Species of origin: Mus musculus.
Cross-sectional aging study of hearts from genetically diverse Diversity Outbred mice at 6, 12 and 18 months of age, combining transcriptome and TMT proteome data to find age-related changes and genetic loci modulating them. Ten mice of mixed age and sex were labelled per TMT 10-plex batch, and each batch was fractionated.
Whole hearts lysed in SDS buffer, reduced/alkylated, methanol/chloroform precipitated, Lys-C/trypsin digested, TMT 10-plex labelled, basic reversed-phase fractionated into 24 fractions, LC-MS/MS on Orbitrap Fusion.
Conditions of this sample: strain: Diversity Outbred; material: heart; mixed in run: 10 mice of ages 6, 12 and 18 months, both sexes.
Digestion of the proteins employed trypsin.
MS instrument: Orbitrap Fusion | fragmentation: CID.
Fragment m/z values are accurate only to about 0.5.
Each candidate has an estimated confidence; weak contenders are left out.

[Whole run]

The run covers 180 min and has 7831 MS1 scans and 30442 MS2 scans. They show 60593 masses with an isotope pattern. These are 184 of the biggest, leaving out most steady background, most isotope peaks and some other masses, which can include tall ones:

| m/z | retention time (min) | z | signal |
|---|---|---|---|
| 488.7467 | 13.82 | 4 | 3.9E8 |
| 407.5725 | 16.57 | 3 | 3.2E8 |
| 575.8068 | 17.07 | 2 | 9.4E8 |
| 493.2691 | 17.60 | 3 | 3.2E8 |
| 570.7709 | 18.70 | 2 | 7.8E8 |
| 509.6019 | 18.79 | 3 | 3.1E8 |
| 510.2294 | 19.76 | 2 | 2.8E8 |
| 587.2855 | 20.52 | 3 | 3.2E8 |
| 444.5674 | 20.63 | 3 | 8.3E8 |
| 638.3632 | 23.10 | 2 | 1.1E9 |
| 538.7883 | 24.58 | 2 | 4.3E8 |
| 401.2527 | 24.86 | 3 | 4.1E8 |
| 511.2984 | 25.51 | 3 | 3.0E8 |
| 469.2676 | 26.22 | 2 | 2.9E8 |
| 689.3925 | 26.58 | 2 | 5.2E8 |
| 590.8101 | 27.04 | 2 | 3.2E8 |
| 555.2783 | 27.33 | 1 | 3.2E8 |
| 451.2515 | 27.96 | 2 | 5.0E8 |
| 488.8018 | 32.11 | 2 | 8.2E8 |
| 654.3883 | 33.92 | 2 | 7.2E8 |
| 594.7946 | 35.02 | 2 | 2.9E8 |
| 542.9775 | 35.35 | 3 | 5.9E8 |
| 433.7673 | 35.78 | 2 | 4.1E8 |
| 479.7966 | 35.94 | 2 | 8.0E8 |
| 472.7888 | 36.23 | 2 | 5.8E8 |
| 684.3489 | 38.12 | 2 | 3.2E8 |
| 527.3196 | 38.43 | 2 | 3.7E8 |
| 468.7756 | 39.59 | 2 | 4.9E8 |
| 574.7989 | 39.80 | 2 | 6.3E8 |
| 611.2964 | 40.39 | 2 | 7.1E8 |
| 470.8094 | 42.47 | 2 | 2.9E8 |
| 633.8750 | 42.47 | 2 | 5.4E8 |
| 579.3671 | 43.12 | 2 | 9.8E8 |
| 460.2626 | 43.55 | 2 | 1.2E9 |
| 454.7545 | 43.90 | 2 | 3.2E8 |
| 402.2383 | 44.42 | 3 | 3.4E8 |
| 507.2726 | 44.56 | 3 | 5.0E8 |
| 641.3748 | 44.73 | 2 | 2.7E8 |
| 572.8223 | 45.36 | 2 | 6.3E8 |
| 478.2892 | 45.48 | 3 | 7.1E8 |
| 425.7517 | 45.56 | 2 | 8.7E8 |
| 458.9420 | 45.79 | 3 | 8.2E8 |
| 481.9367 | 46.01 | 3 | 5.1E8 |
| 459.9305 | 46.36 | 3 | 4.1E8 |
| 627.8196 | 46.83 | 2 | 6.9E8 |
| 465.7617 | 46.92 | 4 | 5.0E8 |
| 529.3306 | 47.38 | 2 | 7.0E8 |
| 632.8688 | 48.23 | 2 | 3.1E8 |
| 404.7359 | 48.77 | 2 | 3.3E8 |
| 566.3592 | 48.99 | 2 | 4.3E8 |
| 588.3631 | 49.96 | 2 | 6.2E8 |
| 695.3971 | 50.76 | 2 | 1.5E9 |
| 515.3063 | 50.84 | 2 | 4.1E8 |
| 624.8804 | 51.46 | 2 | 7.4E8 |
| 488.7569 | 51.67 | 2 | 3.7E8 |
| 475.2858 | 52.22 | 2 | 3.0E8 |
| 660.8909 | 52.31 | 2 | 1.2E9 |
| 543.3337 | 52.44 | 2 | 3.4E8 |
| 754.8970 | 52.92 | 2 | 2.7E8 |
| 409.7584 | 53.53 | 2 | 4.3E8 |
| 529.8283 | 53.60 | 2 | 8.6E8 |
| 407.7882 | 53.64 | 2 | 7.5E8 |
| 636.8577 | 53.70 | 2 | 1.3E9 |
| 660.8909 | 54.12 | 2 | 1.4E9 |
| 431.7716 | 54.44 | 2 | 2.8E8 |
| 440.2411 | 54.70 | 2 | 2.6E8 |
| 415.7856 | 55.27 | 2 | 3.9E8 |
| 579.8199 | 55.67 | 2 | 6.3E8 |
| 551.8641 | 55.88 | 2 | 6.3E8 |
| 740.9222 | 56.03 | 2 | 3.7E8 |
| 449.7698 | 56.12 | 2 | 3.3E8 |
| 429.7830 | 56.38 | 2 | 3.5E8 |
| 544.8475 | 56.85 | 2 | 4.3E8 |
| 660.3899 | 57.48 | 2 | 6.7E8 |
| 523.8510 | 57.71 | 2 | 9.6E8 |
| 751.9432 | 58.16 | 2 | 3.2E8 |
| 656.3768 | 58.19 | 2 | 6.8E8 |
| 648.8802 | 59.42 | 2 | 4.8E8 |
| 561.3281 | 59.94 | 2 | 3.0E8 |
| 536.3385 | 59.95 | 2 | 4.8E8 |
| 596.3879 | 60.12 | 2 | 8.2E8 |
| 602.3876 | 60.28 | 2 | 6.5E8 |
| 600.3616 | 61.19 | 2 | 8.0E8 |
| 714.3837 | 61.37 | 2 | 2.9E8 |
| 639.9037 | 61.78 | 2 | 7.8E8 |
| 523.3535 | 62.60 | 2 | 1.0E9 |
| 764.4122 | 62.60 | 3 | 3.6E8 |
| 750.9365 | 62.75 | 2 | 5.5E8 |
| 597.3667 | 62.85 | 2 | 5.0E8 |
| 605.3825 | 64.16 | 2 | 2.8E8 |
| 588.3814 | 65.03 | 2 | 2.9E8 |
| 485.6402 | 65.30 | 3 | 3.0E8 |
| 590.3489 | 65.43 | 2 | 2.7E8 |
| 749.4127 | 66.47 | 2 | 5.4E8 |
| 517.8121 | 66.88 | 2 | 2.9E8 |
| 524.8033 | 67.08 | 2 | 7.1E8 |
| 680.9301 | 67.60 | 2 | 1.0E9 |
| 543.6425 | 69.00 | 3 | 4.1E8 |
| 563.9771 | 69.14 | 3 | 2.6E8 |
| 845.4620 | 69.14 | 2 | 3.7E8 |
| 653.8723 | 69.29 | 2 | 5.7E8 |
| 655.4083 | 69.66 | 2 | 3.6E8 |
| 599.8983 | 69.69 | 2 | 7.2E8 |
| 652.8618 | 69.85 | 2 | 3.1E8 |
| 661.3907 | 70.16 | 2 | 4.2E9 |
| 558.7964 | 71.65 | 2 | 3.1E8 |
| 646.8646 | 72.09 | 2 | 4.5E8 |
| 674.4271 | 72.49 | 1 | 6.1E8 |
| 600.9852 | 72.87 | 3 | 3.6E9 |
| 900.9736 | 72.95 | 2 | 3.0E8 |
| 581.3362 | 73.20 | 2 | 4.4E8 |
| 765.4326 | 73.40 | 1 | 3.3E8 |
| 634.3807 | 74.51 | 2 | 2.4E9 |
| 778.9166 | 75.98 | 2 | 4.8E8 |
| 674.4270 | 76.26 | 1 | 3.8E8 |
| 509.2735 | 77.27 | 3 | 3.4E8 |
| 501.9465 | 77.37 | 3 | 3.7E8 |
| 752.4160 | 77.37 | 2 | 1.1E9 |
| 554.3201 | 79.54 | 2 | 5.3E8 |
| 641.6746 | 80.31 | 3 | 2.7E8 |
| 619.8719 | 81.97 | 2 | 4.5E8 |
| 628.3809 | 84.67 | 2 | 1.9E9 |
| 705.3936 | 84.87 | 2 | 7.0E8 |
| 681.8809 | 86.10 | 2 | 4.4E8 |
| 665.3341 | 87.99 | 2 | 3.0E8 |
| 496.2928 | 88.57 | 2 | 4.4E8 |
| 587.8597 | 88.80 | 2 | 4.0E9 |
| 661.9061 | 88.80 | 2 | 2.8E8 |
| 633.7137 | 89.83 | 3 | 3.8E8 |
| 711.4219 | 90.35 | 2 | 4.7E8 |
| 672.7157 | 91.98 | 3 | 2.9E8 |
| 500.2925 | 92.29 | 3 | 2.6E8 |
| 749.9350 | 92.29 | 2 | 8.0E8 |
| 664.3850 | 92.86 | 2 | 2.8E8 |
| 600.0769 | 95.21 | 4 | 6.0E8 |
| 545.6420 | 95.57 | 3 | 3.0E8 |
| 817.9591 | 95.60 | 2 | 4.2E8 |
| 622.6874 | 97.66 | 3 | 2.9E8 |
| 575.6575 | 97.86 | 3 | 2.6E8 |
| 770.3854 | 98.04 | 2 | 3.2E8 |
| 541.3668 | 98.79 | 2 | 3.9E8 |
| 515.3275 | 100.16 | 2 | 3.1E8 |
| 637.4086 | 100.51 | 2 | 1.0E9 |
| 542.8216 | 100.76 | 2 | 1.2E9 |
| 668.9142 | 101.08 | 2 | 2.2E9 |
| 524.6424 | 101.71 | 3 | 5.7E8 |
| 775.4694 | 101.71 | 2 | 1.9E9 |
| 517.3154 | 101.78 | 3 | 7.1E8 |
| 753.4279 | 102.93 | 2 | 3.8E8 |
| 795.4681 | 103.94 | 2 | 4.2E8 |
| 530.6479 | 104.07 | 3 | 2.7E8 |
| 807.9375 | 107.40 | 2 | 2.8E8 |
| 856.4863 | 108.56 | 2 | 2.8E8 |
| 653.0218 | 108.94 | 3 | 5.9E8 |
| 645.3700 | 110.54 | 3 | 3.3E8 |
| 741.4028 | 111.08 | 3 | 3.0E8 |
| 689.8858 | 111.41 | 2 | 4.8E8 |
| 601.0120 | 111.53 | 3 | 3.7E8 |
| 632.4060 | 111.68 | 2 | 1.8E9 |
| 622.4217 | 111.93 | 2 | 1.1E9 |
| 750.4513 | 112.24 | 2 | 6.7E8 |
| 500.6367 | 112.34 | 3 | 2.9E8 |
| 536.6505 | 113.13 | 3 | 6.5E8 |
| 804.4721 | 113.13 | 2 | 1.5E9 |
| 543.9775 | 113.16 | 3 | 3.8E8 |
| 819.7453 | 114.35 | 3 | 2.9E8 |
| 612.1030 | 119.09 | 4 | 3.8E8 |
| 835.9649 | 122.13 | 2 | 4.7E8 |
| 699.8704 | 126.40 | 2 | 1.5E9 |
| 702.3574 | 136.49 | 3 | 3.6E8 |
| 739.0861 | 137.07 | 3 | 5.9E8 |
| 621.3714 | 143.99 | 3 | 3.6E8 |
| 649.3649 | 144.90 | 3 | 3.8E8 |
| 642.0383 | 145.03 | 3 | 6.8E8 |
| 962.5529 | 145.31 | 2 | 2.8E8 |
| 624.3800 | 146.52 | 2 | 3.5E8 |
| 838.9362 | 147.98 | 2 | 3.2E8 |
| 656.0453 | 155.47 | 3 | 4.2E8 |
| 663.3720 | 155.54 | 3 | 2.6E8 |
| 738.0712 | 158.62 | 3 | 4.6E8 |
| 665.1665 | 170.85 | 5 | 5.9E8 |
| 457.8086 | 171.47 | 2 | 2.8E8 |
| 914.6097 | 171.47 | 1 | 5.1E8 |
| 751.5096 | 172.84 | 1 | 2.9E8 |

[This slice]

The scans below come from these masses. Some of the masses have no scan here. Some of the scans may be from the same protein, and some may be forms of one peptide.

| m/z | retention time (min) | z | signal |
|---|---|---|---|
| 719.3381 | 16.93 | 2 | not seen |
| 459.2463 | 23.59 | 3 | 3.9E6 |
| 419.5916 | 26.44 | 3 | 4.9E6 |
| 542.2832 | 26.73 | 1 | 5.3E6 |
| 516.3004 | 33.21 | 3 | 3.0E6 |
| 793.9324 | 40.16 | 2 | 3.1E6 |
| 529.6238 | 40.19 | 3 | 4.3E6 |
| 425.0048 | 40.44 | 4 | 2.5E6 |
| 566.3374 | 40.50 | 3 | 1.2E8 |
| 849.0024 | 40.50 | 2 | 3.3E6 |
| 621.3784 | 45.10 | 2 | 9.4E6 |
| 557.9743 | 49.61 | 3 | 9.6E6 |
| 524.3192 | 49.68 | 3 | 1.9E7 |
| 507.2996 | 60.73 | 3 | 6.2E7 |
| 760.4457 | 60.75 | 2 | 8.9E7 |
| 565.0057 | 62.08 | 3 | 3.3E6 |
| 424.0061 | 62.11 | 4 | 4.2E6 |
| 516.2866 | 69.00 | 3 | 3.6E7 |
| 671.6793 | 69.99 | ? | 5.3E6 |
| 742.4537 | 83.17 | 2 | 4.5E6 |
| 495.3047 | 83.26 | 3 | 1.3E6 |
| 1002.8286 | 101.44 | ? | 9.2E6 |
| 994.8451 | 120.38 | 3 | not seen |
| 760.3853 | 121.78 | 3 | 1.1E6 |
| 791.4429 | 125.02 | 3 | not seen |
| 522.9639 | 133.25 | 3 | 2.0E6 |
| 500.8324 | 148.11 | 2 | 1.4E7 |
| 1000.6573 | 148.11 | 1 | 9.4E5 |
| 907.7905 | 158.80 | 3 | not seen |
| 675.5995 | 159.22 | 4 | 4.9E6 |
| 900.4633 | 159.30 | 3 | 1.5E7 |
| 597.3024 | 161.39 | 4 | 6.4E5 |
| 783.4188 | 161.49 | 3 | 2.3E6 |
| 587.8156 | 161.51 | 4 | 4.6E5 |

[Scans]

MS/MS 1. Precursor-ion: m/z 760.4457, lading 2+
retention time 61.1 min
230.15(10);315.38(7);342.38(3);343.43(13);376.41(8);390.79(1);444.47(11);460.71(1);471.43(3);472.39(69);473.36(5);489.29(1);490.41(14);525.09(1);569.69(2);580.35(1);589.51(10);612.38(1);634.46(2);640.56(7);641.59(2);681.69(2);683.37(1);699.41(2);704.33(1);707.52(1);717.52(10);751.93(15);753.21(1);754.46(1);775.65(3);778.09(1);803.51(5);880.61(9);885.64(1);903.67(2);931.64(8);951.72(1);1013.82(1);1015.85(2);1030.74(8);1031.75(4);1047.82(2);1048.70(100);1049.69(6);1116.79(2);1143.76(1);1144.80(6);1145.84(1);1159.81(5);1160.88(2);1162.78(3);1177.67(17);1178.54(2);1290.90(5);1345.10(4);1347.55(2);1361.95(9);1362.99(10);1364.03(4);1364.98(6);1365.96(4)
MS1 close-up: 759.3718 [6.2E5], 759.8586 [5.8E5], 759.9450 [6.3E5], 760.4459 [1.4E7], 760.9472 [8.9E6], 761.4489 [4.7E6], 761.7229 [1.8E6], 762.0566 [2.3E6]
Potential peptides:
  (tmt)-LEPAYQVNK(tmt) [secure]
Peak identities:
* 1048.70 = y7
* 472.39 = b2
* 1177.67 = y8
* 490.41 = y2
* 343.43 = b1
* 444.47 = a2
* 717.52 = y4
* 589.51 = y3
* 880.61 = y5
* 1030.74 = b7
* 376.41 = y1
* 931.64 = b6
* 315.38 = a1
* 640.56 = b4
* 1049.69 = y7 iso1
* 1144.80 = b8
* 803.51 = b5
* 1159.81 = y8-H2O
* 775.65 = a5
* 1160.88 = y8-H2O iso1
* 641.59 = b4 iso1
* 1116.79 = a8
* 1178.54 = y8 iso1
* 1145.84 = b8 iso1

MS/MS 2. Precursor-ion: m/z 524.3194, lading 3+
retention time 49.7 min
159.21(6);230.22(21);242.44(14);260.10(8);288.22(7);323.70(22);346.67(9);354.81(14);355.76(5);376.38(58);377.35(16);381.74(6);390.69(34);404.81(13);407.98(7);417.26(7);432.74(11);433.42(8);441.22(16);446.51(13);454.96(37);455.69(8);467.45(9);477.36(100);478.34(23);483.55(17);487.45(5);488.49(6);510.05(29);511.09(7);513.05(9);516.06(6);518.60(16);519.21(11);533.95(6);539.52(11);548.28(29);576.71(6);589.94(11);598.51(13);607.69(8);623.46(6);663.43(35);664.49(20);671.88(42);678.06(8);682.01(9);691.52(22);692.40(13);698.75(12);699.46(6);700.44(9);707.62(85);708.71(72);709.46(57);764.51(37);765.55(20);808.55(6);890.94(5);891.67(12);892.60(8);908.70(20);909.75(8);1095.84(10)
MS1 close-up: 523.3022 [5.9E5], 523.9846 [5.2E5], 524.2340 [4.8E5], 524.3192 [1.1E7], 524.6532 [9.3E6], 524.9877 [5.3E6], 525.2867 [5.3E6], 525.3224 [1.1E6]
Potential peptides:
  (tmt)-PRPQVTWTK(tmt) [secure]
Peak identities:
* 477.36 = y2
* 376.38 = y1
* 454.96 = b6 2+
* 764.51 = y4
* 663.43 = y3
* 548.28 = b7 2+
* 478.34 = y2 iso1
* 908.70 = b6
* 664.49 = y3 iso1
* 765.55 = y4 iso1
* 483.55 = b2
* 377.35 = y1 iso1
* 518.60 = parent-H2O 3+
* 242.44 = b2 2+
* 354.81 = b4 2+
* 598.51 = b8 2+
* 432.74 = y5 2+
* 909.75 = b6 iso1
* 159.21 = Imm-W
* 487.45 = y6-H2O 2+

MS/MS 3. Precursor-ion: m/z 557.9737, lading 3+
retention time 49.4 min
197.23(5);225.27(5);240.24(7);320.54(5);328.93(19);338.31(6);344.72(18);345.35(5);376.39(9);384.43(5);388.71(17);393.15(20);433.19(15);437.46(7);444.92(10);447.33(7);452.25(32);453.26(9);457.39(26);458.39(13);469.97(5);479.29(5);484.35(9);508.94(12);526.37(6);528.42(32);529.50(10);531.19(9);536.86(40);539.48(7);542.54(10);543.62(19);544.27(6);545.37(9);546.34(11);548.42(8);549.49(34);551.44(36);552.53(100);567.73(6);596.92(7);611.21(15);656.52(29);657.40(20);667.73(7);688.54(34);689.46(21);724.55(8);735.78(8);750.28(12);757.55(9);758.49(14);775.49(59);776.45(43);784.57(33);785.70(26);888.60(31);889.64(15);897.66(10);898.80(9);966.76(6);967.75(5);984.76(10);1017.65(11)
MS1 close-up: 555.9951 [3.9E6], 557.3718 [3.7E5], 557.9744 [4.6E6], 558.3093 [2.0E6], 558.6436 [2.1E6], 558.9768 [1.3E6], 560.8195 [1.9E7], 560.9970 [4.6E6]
Potential peptides:
  (tmt)-INAQQLSHVNYR [secure]
Peak identities:
* 775.49 = y6
* 551.44 = y4
* 688.54 = y5
* 784.57 = b5
* 452.25 = y3
* 528.42 = b3
* 888.60 = y7
* 656.52 = b4
* 457.39 = b2
* 611.21 = b9 2+
* 889.64 = y7 iso1
* 758.49 = y6-NH3
* 508.94 = y8 2+
* 984.76 = b7
* 897.66 = b6
* 444.92 = y7 2+
* 529.50 = b3 iso1
* 453.26 = y3 iso1
* 338.31 = y2

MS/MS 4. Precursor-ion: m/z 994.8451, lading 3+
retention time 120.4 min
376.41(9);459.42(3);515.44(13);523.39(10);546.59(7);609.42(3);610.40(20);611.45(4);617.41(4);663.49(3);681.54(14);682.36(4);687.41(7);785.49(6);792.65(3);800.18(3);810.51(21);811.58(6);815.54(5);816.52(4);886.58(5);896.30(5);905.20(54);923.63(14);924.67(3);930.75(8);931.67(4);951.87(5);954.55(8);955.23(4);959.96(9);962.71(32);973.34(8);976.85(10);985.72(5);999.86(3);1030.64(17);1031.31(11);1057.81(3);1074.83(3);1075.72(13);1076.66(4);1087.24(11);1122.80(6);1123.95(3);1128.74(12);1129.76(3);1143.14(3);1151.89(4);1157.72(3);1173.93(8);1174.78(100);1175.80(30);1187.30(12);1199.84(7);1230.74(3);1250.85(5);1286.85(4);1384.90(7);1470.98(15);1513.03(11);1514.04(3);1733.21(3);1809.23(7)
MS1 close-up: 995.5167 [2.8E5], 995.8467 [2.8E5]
Potential peptides:
  (tmt)-LTAPSC(cam)SEVPLQGYQQALEASM(ox)K(tmt) [secure]
Peak identities:
* 1174.78 = b9
* 905.20 = y14 2+
* 1175.80 = b9 iso1
* 810.51 = y5
* 610.40 = y3
* 1030.64 = b17 2+
* 1470.98 = y11
* 923.63 = y6
* 681.54 = y4
* 1075.72 = b8
* 515.44 = b3
* 1187.30 = b20 2+
* 1087.24 = b18 2+
* 1513.03 = b12
* 523.39 = y2
* 376.41 = y1
* 954.55 = y15 2+
* 1384.90 = b11
* 785.49 = b13 2+
* 811.58 = y5 iso1
* 1122.80 = y8
* 1250.85 = y9
* 611.45 = y3 iso1
* 1076.66 = b8 iso1
* 682.36 = y4 iso1
* 1151.89 = b19 2+
* 1230.74 = b21 2+
* 1123.95 = y8 iso1
* 1514.04 = b12 iso1
* 924.67 = y6 iso1
* 663.49 = y4-H2O
* 800.18 = y12 2+

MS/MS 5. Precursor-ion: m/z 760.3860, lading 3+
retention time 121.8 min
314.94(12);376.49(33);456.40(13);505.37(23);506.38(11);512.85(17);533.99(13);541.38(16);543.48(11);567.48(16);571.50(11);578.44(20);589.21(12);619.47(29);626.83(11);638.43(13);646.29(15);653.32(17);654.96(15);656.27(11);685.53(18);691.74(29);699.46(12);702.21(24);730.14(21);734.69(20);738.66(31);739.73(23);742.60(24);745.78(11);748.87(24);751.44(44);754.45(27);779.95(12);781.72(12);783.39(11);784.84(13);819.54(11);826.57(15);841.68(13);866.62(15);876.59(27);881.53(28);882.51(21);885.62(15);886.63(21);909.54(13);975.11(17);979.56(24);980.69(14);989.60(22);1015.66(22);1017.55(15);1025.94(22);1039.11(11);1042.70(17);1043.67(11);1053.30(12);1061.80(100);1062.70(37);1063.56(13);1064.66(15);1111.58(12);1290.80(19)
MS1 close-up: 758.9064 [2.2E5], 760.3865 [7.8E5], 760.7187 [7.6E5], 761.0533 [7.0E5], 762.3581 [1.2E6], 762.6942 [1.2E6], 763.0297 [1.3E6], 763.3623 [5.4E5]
Potential peptides:
  (tmt)-THC(cam)VVSELIIGNGYYFR with a sodium ion in place of a proton (+21.982 Da) (unlocalised) [probable]
Peak identities:
* 876.59 = y7
* 979.56 = b15 2+
* 989.60 = y8
* 1290.80 = b9
* 975.11 = y16 2+
* 826.57 = b5 or y14 2+
* 1064.66 = b7
* 646.29 = b9 2+
* 314.94 = b3 2+
* 1053.30 = b16 2+
* 819.54 = y6

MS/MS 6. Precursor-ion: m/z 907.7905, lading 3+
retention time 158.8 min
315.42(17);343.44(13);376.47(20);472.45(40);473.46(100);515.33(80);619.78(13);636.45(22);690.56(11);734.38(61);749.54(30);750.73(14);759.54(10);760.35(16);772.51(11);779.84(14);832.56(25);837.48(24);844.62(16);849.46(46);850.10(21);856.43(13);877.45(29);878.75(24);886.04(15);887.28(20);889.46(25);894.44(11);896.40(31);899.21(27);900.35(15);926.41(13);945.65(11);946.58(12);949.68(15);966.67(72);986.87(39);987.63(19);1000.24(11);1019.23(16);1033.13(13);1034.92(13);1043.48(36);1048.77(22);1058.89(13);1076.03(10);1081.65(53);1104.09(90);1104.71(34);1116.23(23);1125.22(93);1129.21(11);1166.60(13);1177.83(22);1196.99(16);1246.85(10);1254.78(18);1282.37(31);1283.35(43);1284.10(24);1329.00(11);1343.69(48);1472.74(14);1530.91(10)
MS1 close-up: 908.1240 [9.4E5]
Potential peptides:
  (tmt)-LGDGLFLQC(cam)C(cam)EEVAELYPK(tmt) + a sodium ion in place of a proton (+21.982 Da) (site open) [probable]
Peak identities:
* 473.46 = y2
* 1125.22 = b17 2+
* 1104.09 = y16 2+
* 515.33 = b3
* 986.87 = b15 2+
* 1043.48 = b16 2+
* 749.54 = y4
* 832.56 = b6
* 837.48 = b12 2+
* 1116.23 = b17-H2O 2+
* 1048.77 = y7
* 636.45 = y3
* 1177.83 = y8
* 376.47 = y1
* 887.28 = b13 2+
* 315.42 = a1
* 1019.23 = y14 2+
* 949.68 = y6
* 750.73 = y4 iso1
* 343.44 = b1 or b5 2+
* 945.65 = b7 or y13 2+

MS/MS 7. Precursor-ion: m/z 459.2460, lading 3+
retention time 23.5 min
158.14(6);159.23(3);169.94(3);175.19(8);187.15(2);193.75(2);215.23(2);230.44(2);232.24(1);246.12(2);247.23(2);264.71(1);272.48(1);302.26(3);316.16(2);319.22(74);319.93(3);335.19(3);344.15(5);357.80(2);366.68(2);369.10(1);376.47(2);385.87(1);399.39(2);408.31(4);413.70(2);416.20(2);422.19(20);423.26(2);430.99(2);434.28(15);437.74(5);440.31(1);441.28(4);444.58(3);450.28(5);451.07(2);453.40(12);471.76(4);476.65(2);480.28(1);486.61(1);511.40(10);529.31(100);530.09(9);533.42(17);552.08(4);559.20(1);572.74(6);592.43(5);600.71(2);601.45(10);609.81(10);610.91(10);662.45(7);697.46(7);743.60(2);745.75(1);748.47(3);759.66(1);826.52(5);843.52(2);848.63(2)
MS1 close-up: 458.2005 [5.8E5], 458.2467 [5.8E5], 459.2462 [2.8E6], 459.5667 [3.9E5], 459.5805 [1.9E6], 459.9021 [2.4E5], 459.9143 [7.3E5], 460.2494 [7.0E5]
Potential peptides:
  (tmt)-RAAWEVDSGR [secure]
Peak identities:
* 529.31 = b7 2+
* 319.22 = y3
* 422.19 = b5 2+
* 533.42 = y5
* 434.28 = y4
* 453.40 = parent-H2O 3+
* 601.45 = b9 2+
* 511.40 = b3-NH3
* 175.19 = y1
* 662.45 = y6
* 697.46 = b4-NH3
* 158.14 = y1-NH3
* 826.52 = b5-NH3
* 471.76 = b6 2+
* 302.26 = y3-NH3
* 193.75 = b1 2+
* 215.23 = y2-NH3
* 357.80 = b4 2+
* 843.52 = b5

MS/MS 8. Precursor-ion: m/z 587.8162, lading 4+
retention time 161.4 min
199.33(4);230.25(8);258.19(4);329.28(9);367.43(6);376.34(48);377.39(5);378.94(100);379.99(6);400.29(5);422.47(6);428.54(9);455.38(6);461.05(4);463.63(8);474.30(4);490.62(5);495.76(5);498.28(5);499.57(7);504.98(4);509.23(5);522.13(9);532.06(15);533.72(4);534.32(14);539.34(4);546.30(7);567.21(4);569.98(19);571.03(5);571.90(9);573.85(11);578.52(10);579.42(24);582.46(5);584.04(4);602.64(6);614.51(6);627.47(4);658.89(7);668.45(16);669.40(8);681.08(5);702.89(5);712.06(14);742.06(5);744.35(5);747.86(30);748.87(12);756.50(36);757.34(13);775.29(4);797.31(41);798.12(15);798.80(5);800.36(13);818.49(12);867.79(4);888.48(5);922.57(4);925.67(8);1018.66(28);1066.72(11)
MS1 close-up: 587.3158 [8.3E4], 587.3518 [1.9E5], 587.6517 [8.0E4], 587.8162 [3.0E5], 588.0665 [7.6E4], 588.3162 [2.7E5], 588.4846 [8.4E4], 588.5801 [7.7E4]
Potential peptides:
  (tmt)-YFQPGDEVWAAVPPWK(tmt) [probable]
Peak identities:
* 378.94 = y4 2+
* 376.34 = y1
* 797.31 = b12 2+
* 756.50 = y4
* 747.86 = b11 2+
* 668.45 = b3
* 712.06 = b10 2+
* 757.34 = y4 iso1
* 1066.72 = b7
* 428.54 = y5 2+
* 669.40 = b3 iso1
* 377.39 = y1 iso1

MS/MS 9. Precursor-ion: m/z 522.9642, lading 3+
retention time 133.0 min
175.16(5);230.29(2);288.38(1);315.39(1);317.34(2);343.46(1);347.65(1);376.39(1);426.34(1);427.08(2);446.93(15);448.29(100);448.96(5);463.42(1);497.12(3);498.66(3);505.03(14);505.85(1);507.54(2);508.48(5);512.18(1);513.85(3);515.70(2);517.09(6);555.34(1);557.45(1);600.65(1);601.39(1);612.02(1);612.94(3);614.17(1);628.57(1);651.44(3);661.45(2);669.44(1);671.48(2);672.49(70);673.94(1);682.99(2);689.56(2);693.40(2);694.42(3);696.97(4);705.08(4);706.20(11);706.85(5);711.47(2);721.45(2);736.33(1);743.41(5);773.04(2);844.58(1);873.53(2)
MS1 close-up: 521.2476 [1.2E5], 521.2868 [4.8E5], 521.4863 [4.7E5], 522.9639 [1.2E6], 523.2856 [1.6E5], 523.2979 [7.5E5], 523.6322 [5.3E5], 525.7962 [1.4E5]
Potential peptides: not identified

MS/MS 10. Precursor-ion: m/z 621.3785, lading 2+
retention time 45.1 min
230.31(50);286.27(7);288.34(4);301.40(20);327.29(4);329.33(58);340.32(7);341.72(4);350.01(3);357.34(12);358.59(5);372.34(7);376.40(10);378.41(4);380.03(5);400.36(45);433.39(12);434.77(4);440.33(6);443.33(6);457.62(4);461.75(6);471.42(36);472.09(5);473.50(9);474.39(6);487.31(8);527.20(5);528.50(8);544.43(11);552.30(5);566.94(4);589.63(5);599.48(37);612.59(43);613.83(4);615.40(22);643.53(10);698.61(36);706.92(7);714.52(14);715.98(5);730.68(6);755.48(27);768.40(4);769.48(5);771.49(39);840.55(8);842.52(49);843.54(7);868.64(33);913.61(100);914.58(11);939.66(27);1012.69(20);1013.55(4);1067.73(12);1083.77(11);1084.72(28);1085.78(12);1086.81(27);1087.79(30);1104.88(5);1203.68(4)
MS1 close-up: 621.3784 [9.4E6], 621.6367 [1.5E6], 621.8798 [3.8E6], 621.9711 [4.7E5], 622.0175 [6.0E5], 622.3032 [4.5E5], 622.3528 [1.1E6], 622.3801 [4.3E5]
Potential peptides:
  (tmt)-VAAGAVGLAQR [secure]
Peak identities:
* 913.61 = y10
* 329.33 = b1
* 842.52 = y9
* 400.36 = b2
* 612.59 = parent-H2O 2+
* 771.49 = y8
* 599.48 = b5
* 698.61 = b6
* 471.42 = b3
* 868.64 = b8
* 755.48 = b7
* 939.66 = b9
* 301.40 = a1
* 714.52 = y7
* 357.34 = y3-NH3
* 1067.73 = b10
* 544.43 = y5
* 914.58 = y10 iso1
* 643.53 = y6
* 487.31 = y4
* 528.50 = b4
* 286.27 = y2-NH3
* 372.34 = a2
* 843.54 = y9 iso1
* 443.33 = a3

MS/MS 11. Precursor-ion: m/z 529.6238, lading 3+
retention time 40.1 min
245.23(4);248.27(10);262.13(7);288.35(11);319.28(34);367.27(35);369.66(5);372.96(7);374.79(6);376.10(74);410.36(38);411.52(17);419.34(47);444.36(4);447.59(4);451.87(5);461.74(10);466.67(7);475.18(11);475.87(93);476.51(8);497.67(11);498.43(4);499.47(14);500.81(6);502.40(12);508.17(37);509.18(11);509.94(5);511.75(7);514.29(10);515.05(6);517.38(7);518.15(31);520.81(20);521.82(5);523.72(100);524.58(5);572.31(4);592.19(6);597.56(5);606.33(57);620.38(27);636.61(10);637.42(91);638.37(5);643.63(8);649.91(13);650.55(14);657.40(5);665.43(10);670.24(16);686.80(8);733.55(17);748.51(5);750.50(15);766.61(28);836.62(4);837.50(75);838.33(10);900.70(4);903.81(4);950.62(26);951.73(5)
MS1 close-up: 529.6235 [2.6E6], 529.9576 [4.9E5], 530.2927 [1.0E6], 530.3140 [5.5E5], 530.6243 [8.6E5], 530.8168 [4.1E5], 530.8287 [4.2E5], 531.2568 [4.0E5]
Potential peptides:
  (tmt)-SGYGATALNM(ox)K(tmt) [secure]
Peak identities:
* 523.72 = parent-H2O 3+
* 475.87 = b8 2+
* 637.42 = y3
* 837.50 = b7
* 606.33 = b10 2+
* 419.34 = b7 2+
* 410.36 = b7-H2O 2+
* 319.28 = y3 2+
* 620.38 = y3-NH3
* 950.62 = b8
* 733.55 = y4-NH3
* 750.50 = y4
* 497.67 = y7 2+
* 461.74 = y6 2+
* 665.43 = b5
* 838.33 = b7 iso1
* 374.79 = b6-H2O 2+
* 638.37 = y3 iso1
* 951.73 = b8 iso1

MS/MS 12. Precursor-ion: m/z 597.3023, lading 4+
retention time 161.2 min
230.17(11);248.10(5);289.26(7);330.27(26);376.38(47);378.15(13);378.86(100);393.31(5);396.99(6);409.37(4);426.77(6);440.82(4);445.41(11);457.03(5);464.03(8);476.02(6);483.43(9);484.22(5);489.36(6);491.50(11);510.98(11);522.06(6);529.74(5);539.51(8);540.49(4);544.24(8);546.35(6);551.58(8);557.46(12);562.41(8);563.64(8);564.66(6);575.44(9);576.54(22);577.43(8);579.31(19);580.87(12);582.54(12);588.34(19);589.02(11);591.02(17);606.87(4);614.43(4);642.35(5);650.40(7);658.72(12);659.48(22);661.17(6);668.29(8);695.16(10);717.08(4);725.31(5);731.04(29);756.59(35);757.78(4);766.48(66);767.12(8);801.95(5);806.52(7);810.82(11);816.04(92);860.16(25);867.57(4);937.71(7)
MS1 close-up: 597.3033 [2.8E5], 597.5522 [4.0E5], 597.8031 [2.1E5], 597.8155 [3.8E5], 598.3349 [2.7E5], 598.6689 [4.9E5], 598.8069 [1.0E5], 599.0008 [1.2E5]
Relative to scan 8, this peptide measures about 37.94 Da heavier. Recurring here: scan 8's b3, y1, y4 and y4 2+. Moved by the same mass, divided by the ion's charge: that scan's b10 2+ to 731.04, b11 2+ to 766.48, b12 2+ to 816.04.
Potential peptides:
  (tmt)-YFQPGDEVWAAVPPWK(tmt) with a calcium ion in place of two protons (+37.947 Da) (unlocalised) [probable]
Peak identities:
* 378.86 = y4 2+
* 816.04 = b12 2+
* 766.48 = b11 2+
* 376.38 = y1
* 756.59 = y4
* 731.04 = b10 2+
* 330.27 = y3 2+
* 860.16 = y13 2+
* 659.48 = y3
* 668.29 = b3
* 562.41 = y2
* 650.40 = b3-H2O
* 937.71 = b6
* 393.31 = b1
* 757.78 = y4 iso1

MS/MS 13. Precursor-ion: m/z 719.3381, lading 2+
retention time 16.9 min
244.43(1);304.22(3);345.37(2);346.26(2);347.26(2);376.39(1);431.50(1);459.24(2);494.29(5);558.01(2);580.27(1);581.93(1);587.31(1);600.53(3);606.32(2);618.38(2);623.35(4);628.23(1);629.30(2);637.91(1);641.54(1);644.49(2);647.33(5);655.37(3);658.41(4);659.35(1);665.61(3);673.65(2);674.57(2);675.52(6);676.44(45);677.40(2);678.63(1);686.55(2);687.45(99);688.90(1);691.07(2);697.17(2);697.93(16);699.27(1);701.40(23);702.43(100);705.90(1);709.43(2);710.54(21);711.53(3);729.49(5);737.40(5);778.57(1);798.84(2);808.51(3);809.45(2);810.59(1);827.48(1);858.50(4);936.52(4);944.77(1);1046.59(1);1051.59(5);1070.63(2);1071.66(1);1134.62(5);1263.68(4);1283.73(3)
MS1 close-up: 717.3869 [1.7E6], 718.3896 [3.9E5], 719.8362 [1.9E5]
Potential peptides:
  (tmt)-EQLEEM(ox)EER [probable]
Peak identities:
* 701.40 = a4
* 710.54 = parent-H2O 2+
* 1134.62 = b7
* 729.49 = b4
* 858.50 = b5
* 1263.68 = b8
* 304.22 = y2
* 600.53 = b3
* 709.43 = y5

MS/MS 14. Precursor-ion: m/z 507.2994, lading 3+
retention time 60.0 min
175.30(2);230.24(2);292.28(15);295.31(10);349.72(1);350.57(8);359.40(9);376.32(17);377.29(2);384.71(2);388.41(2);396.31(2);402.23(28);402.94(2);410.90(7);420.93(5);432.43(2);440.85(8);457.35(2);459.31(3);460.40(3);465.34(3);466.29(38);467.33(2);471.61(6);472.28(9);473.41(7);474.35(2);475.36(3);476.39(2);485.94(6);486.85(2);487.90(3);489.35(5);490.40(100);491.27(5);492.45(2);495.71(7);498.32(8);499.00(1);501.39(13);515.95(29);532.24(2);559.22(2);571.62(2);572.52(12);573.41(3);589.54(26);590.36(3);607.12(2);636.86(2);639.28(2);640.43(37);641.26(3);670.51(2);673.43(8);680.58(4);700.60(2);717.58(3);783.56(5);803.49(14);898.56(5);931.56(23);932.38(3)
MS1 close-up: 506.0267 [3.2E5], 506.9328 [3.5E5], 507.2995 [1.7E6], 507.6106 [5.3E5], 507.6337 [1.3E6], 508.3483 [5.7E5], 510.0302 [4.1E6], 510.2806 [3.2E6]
Same neutral mass as scan 1, in a different charge state. Recurring here: that scan's b2, b4, b5, b6, y1, y2 and y4.
Potential peptides:
  (tmt)-LEPAYQVNK(tmt) [secure]
Peak identities:
* 490.40 = y2
* 466.29 = b6 2+
* 640.43 = b4
* 515.95 = b7 2+
* 402.23 = b5 2+
* 589.54 = y8 2+ or y3
* 931.56 = b6
* 376.32 = y1
* 803.49 = b5
* 501.39 = parent-H2O 3+
* 295.31 = y3 2+
* 359.40 = y4 2+
* 472.28 = b2
* 440.85 = y5 2+
* 491.27 = y2 iso1
* 717.58 = y4
* 932.38 = b6 iso1
* 641.26 = b4 iso1
* 457.35 = b6-H2O 2+
* 377.29 = y1 iso1

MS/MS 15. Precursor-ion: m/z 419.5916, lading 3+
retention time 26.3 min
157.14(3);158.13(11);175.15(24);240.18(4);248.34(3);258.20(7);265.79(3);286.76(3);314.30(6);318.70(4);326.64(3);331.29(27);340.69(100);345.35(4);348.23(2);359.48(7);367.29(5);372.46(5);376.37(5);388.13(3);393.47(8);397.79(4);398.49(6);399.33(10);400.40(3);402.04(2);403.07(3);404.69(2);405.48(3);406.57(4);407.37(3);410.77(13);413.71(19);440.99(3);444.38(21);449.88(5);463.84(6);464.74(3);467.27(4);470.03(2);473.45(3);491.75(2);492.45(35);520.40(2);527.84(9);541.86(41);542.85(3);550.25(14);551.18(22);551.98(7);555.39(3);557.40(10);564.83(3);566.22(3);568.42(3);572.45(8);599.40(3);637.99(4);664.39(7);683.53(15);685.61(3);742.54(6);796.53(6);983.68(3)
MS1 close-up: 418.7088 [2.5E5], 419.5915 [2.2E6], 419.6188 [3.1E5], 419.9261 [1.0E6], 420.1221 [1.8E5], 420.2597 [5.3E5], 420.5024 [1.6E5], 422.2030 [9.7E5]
Potential peptides:
  (tmt)-ERGQLIGVR [secure]
Peak identities:
* 541.86 = b8 2+
* 492.45 = b7 2+
* 331.29 = y3
* 175.15 = y1
* 444.38 = y4
* 413.71 = parent-H2O 3+
* 158.13 = y1-NH3
* 557.40 = y5
* 572.45 = b3
* 796.53 = b5-NH3
* 742.54 = y7
* 314.30 = y3-NH3
* 463.84 = b6 2+
* 449.88 = y8 2+
* 983.68 = b7
* 555.39 = b3-NH3
* 286.76 = b3 2+
* 685.61 = y6

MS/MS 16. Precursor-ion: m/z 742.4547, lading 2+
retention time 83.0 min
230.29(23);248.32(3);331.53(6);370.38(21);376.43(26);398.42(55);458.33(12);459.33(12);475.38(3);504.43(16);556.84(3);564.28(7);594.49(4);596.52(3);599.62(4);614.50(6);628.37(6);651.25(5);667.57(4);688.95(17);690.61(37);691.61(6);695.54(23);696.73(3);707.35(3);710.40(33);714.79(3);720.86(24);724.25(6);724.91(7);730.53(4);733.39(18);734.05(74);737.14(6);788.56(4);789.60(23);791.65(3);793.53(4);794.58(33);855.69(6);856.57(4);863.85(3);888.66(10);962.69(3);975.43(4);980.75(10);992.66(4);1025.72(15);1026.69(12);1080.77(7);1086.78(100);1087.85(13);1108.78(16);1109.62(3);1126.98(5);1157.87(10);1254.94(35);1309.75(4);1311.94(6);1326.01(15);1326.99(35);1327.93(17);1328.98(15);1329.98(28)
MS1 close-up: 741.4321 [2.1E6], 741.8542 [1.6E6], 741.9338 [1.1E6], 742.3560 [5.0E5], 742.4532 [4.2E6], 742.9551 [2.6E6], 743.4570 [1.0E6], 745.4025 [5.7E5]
Potential peptides:
  (tmt)-PAPTVVWQK(tmt) [secure]
Peak identities:
* 1086.78 = y7
* 398.42 = b2
* 690.61 = y3
* 794.58 = b6
* 376.43 = y1
* 789.60 = y4
* 695.54 = b5
* 370.38 = a2
* 733.39 = parent-H2O 2+
* 1108.78 = b8
* 504.43 = y2
* 1087.85 = y7 iso1
* 1157.87 = y8
* 888.66 = y5
* 980.75 = b7
* 1080.77 = a8
* 691.61 = y3 iso1
* 667.57 = a5
* 596.52 = b4
* 1109.62 = b8 iso1
* 962.69 = b7-H2O
* 696.73 = b5 iso1

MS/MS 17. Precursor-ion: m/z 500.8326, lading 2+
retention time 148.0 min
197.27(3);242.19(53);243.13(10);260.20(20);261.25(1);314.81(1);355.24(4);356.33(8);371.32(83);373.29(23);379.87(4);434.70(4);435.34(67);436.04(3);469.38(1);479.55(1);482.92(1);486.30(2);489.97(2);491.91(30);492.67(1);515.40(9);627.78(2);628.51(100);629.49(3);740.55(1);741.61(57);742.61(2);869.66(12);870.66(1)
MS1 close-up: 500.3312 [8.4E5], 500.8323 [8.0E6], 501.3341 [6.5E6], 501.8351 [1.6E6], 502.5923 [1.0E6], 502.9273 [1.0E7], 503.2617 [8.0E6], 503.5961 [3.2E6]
Potential peptides:
  (tmt)-ATLILQI [secure]
Peak identities:
* 628.51 = b4
* 741.61 = b5
* 242.19 = y2-H2O
* 491.91 = parent-H2O 2+
* 373.29 = y3
* 260.20 = y2
* 869.66 = b6
* 515.40 = b3
* 356.33 = y3-NH3
* 355.24 = y3-H2O
* 629.49 = b4 iso1
* 486.30 = y4
* 742.61 = b5 iso1
* 870.66 = b6 iso1

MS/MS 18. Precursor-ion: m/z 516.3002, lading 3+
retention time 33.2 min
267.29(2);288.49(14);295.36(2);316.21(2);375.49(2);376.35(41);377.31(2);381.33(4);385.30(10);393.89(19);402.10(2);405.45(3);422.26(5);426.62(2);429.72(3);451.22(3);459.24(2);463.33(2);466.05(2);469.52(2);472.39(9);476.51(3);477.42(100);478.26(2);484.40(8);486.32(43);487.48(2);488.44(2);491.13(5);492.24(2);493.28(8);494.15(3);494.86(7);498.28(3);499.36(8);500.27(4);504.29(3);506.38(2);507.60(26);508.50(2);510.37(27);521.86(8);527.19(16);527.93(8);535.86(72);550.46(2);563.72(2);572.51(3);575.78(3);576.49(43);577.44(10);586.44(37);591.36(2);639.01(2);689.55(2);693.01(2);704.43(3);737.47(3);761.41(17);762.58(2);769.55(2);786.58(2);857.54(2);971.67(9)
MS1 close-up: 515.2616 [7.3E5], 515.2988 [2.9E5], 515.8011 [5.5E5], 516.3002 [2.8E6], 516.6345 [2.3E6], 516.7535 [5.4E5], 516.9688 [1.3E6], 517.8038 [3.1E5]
Potential peptides:
  AHNVAGPGGPIVTK(tmt) [secure]
Peak identities:
* 477.42 = y2
* 535.86 = b12 2+
* 486.32 = b11 2+
* 576.49 = y3
* 376.35 = y1
* 586.44 = b13 2+
* 510.37 = parent-H2O 3+
* 393.89 = y5 2+
* 761.41 = b9
* 577.44 = y3 iso1
* 971.67 = b11
* 499.36 = y8 2+
* 527.93 = y9 2+
* 493.28 = b5
* 422.26 = b4
* 381.33 = b9 2+
* 494.15 = b5 iso1
* 704.43 = b8
* 377.31 = y1 iso1
* 689.55 = y4
* 550.46 = b6
* 786.58 = y5
* 762.58 = b9 iso1
* 478.26 = y2 iso1

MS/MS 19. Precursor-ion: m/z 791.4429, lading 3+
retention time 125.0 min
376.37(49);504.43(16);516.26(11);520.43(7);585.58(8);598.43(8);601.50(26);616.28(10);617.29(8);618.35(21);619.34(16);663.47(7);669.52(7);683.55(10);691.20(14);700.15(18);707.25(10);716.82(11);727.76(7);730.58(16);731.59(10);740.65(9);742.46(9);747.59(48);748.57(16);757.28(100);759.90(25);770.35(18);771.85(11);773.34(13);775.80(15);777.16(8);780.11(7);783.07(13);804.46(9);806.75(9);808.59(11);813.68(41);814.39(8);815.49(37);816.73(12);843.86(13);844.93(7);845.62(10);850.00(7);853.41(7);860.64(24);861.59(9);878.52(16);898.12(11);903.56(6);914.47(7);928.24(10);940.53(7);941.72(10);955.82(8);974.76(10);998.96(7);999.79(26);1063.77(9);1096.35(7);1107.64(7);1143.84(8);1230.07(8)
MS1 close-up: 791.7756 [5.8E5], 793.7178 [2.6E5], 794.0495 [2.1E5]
Potential peptides:
  (tmt)-EQQTVSQLQQLLENQK(tmt) [secure]
Peak identities:
* 757.28 = b11 2+
* 376.37 = y1
* 747.59 = y4
* 813.68 = b12 2+
* 815.49 = b5
* 860.64 = y5
* 618.35 = y3
* 748.57 = y4 iso1
* 504.43 = y2
* 861.59 = y5 iso1
* 1143.84 = b8
* 598.43 = b3-NH3

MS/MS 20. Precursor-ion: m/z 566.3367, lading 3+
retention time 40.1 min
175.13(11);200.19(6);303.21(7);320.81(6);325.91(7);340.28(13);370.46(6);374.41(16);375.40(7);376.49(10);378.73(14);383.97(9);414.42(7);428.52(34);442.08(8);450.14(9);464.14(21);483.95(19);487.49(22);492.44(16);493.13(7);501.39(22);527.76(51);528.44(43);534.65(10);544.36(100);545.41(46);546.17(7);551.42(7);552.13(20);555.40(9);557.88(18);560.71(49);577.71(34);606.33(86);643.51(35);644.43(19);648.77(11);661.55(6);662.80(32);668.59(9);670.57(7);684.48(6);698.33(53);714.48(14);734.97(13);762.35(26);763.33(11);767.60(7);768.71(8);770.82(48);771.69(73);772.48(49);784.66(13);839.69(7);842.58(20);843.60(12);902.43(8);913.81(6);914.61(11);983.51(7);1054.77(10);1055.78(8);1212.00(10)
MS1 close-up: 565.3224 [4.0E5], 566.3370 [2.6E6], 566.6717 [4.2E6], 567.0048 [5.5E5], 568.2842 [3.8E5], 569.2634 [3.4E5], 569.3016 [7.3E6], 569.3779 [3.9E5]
Compared with scan 10, this peptide measures about 455.25 Da heavier. Recurring here: that scan's y5, y6, y7, y8, y9 and y10. Shifted by that mass: that scan's b1 to 784.66 (b5 here), b5 to 1054.77 (b9 here).
Potential peptides:
  (tmt)-TRPTVAAGAVGLAQR [secure]
Peak identities:
* 544.36 = y5
* 606.33 = y13 2+ or b11 2+
* 771.69 = y8
* 698.33 = b13 2+
* 527.76 = b9 2+
* 560.71 = parent-H2O 3+
* 545.41 = y5 iso1
* 643.51 = y6
* 577.71 = b10 2+
* 428.52 = b6 2+
* 662.80 = b12 2+
* 762.35 = b14 2+
* 487.49 = y4 or b2
* 464.14 = b7 2+
* 842.58 = y9
* 644.43 = y6 iso1
* 492.44 = b8 2+
* 374.41 = y3
* 714.48 = y7
* 784.66 = b5
* 843.60 = y9 iso1
* 175.13 = y1
* 1054.77 = b9
* 668.59 = b4-NH3
* 1055.78 = b9 iso1
* 303.21 = y2
* 767.60 = b5-NH3
* 913.81 = y10

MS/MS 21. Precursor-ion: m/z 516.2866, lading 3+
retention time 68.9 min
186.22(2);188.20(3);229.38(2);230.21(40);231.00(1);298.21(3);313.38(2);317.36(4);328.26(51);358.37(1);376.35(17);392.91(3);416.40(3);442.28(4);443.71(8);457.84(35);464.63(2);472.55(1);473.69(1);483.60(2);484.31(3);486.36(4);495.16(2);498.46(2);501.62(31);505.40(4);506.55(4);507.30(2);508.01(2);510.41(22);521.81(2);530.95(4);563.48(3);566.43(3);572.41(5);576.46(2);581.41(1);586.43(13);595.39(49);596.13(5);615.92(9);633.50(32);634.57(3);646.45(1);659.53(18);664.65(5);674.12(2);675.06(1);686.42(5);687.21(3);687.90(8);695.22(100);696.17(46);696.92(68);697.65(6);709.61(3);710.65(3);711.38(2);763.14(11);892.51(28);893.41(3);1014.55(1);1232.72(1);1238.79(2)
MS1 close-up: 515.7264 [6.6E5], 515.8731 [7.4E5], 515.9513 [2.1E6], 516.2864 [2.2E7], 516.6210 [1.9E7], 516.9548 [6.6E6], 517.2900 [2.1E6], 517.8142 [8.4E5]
Potential peptides:
  (tmt)-SVFTVEGAEK(tmt) and a sodium ion in place of a proton (+21.982 Da), position not fixed by the fragments [uncertain]
Peak identities:
* 457.84 = b6 2+
* 633.50 = y4
* 510.41 = parent-H2O 3+
* 376.35 = y1
* 586.43 = b9 2+
* 615.92 = y9 2+
* 664.65 = b4
* 486.36 = b7 2+
* 505.40 = y2
* 442.28 = y6 2+
* 566.43 = y8 2+
* 416.40 = b2
* 563.48 = b3
* 634.57 = y4 iso1
* 392.91 = y5 2+

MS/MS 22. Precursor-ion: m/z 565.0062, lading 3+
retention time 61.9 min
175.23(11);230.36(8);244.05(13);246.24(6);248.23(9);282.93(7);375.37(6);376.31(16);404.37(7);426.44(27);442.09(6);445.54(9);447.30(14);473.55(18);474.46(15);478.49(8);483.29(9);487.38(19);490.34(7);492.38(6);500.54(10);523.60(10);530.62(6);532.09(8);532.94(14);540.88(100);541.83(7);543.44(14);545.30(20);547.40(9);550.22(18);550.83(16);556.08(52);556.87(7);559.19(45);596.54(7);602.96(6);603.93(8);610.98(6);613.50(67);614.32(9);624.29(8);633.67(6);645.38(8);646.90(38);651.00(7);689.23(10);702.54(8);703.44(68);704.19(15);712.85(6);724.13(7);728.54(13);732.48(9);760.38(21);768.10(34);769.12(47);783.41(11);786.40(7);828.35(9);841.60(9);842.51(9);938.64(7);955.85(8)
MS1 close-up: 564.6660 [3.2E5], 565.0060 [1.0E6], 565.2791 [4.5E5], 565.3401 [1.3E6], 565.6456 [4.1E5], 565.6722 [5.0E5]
Potential peptides:
  (tmt)-TRHNNLDLVIIR [secure]
Peak identities:
* 540.88 = b7 2+
* 703.44 = b10 2+
* 613.50 = y5
* 559.19 = parent-H2O 3+
* 646.90 = b9 2+
* 760.38 = b11 2+
* 487.38 = b2
* 728.54 = y6
* 175.23 = y1
* 500.54 = y4
* 614.32 = y5 iso1
* 841.60 = y7
* 483.29 = b6 2+ or y4-NH3
* 603.93 = y10 2+
* 624.29 = b3
* 955.85 = y8
* 478.49 = y8 2+
* 938.64 = y8-NH3

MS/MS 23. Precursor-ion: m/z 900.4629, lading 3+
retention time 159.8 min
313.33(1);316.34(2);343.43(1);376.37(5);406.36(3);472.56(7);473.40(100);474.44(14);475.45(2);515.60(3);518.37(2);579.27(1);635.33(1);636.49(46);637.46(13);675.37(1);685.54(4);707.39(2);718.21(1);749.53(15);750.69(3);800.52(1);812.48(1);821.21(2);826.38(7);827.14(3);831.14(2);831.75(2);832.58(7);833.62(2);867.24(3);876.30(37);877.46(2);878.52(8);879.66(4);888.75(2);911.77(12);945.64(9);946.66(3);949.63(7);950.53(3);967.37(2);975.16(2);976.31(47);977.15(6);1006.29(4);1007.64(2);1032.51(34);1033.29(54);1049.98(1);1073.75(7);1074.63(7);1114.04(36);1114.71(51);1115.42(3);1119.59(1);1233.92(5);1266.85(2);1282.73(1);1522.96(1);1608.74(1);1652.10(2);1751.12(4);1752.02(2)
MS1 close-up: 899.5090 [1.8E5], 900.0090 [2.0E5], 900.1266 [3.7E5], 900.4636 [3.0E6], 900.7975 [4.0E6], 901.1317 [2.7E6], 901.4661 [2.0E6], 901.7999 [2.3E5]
Against scan 6, this peptide measures about 21.98 Da lighter. Shared peaks include that scan's b6, y1, y2, y3, y4 and y6. Shifted by that mass, divided by the ion's charge: that scan's b12 2+ to 826.38, b13 2+ to 876.30, b15 2+ to 976.31, b16 2+ to 1032.51, b17 2+ to 1114.04.
Potential peptides:
  (tmt)-LGDGLFLQC(cam)C(cam)EEVAELYPK(tmt) [secure]
Peak identities:
* 473.40 = y2
* 976.31 = b15 2+
* 636.49 = y3
* 876.30 = b13 2+
* 1114.04 = b17 2+
* 1032.51 = b16 2+
* 749.53 = y4
* 474.44 = y2 iso1
* 637.46 = y3 iso1
* 911.77 = b14 2+
* 945.64 = b7
* 832.58 = b6
* 1073.75 = b8
* 949.63 = y6
* 826.38 = b12 2+
* 376.37 = y1
* 1233.92 = b9
* 685.54 = b5
* 1751.12 = b13
* 946.66 = b7 iso1
* 750.69 = y4 iso1
* 867.24 = b13-H2O 2+
* 950.53 = y6 iso1
* 1752.02 = b13 iso1
* 833.62 = b6 iso1

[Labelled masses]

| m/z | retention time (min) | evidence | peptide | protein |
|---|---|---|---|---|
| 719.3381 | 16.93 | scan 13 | (tmt)-EQLEEM(ox)EER | Sync |
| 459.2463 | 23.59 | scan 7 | (tmt)-RAAWEVDSGR | Acadm |
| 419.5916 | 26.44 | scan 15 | (tmt)-ERGQLIGVR | Nrap |
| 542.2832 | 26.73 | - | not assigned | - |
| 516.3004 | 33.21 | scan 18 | AHNVAGPGGPIVTK(tmt) | Mybpc3 |
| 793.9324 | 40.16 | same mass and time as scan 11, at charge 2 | (tmt)-SGYGATALNM(ox)K(tmt) | Rtn4ip1 |
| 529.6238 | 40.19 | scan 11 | (tmt)-SGYGATALNM(ox)K(tmt) | Rtn4ip1 |
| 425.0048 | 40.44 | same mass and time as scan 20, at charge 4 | (tmt)-TRPTVAAGAVGLAQR | Acadm |
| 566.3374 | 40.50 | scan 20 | (tmt)-TRPTVAAGAVGLAQR | Acadm |
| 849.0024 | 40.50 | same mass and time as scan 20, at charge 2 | (tmt)-TRPTVAAGAVGLAQR | Acadm |
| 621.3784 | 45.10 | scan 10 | (tmt)-VAAGAVGLAQR | Acadm |
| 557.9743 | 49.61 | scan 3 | (tmt)-INAQQLSHVNYR | Nrap |
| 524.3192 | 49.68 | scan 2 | (tmt)-PRPQVTWTK(tmt) | Mybpc3 |
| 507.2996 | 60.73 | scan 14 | (tmt)-LEPAYQVNK(tmt) | Mybpc3 |
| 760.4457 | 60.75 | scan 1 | (tmt)-LEPAYQVNK(tmt) | Mybpc3 |
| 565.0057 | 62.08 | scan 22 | (tmt)-TRHNNLDLVIIR | Idh3b |
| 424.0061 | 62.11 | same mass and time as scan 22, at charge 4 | (tmt)-TRHNNLDLVIIR | Idh3b |
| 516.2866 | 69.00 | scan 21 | (tmt)-SVFTVEGAEK(tmt) with a sodium ion in place of a proton (+21.982 Da) (unlocalised) (only a guess) | Mybpc3, if the peptide is right |
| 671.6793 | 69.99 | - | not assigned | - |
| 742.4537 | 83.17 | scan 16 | (tmt)-PAPTVVWQK(tmt) | Mybpc3 |
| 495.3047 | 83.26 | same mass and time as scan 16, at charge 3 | (tmt)-PAPTVVWQK(tmt) | Mybpc3 |
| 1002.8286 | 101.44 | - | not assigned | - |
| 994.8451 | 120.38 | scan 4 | (tmt)-LTAPSC(cam)SEVPLQGYQQALEASM(ox)K(tmt) | Mecr |
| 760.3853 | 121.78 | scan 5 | (tmt)-THC(cam)VVSELIIGNGYYFR + a sodium ion in place of a proton (+21.982 Da) (site open) | Mybpc3 |
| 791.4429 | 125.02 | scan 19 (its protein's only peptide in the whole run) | (tmt)-EQQTVSQLQQLLENQK(tmt) | Uaca (rests on one peptide) |
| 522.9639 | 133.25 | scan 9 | not assigned | - |
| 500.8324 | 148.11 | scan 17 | (tmt)-ATLILQI | Mybpc3 (or a close relative) |
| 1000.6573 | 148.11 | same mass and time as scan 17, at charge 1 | (tmt)-ATLILQI | Mybpc3 (or a close relative) |
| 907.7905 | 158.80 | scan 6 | (tmt)-LGDGLFLQC(cam)C(cam)EEVAELYPK(tmt) with a sodium ion in place of a proton (+21.982 Da); the site is not settled | Idh3b |
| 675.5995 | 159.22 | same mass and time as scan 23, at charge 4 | (tmt)-LGDGLFLQC(cam)C(cam)EEVAELYPK(tmt) | Idh3b |
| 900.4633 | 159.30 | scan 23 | (tmt)-LGDGLFLQC(cam)C(cam)EEVAELYPK(tmt) | Idh3b |
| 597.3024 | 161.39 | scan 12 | (tmt)-YFQPGDEVWAAVPPWK(tmt) with a calcium ion in place of two protons (+37.947 Da); the site is not settled | Rtn4ip1 |
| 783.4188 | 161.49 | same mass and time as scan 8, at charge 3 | (tmt)-YFQPGDEVWAAVPPWK(tmt) | Rtn4ip1 |
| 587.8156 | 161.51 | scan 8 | (tmt)-YFQPGDEVWAAVPPWK(tmt) | Rtn4ip1 |

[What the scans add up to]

- Scans 1, 2, 5, 14, 16, 17 and 18: 6 peptides of Myosin-binding protein C, cardiac-type (Mybpc3, O70468). These scans cover residues 365-373, 673-681, 942-955, 997-1005, 1052-1058 and 1118-1134 of its 1270 residues. 1 of the peptides could also come from a close relative. Scan 21 may belong here too.
- Scans 3 and 15: 2 peptides of Nebulin-related-anchoring protein (Nrap, Q80XB4). These scans cover residues 499-510 and 1312-1320 of its 1728 residues.
- Scans 6, 22 and 23: 2 peptides of Isocitrate dehydrogenase [NAD] subunit, mitochondrial (Idh3b, Q91VA7). These scans cover residues 152-163 and 223-241 of its 384 residues.
- Scans 7, 10 and 20: 3 peptides of Medium-chain specific acyl-CoA dehydrogenase, mitochondrial (Acadm, P45952). These scans cover residues 280-294 and 339-348 of its 421 residues.
- Scans 8, 11 and 12: 2 peptides of NAD(P)H oxidoreductase RTN4IP1, mitochondrial (Rtn4ip1, Q924D0). These scans cover residues 92-102 and 136-151 of its 396 residues.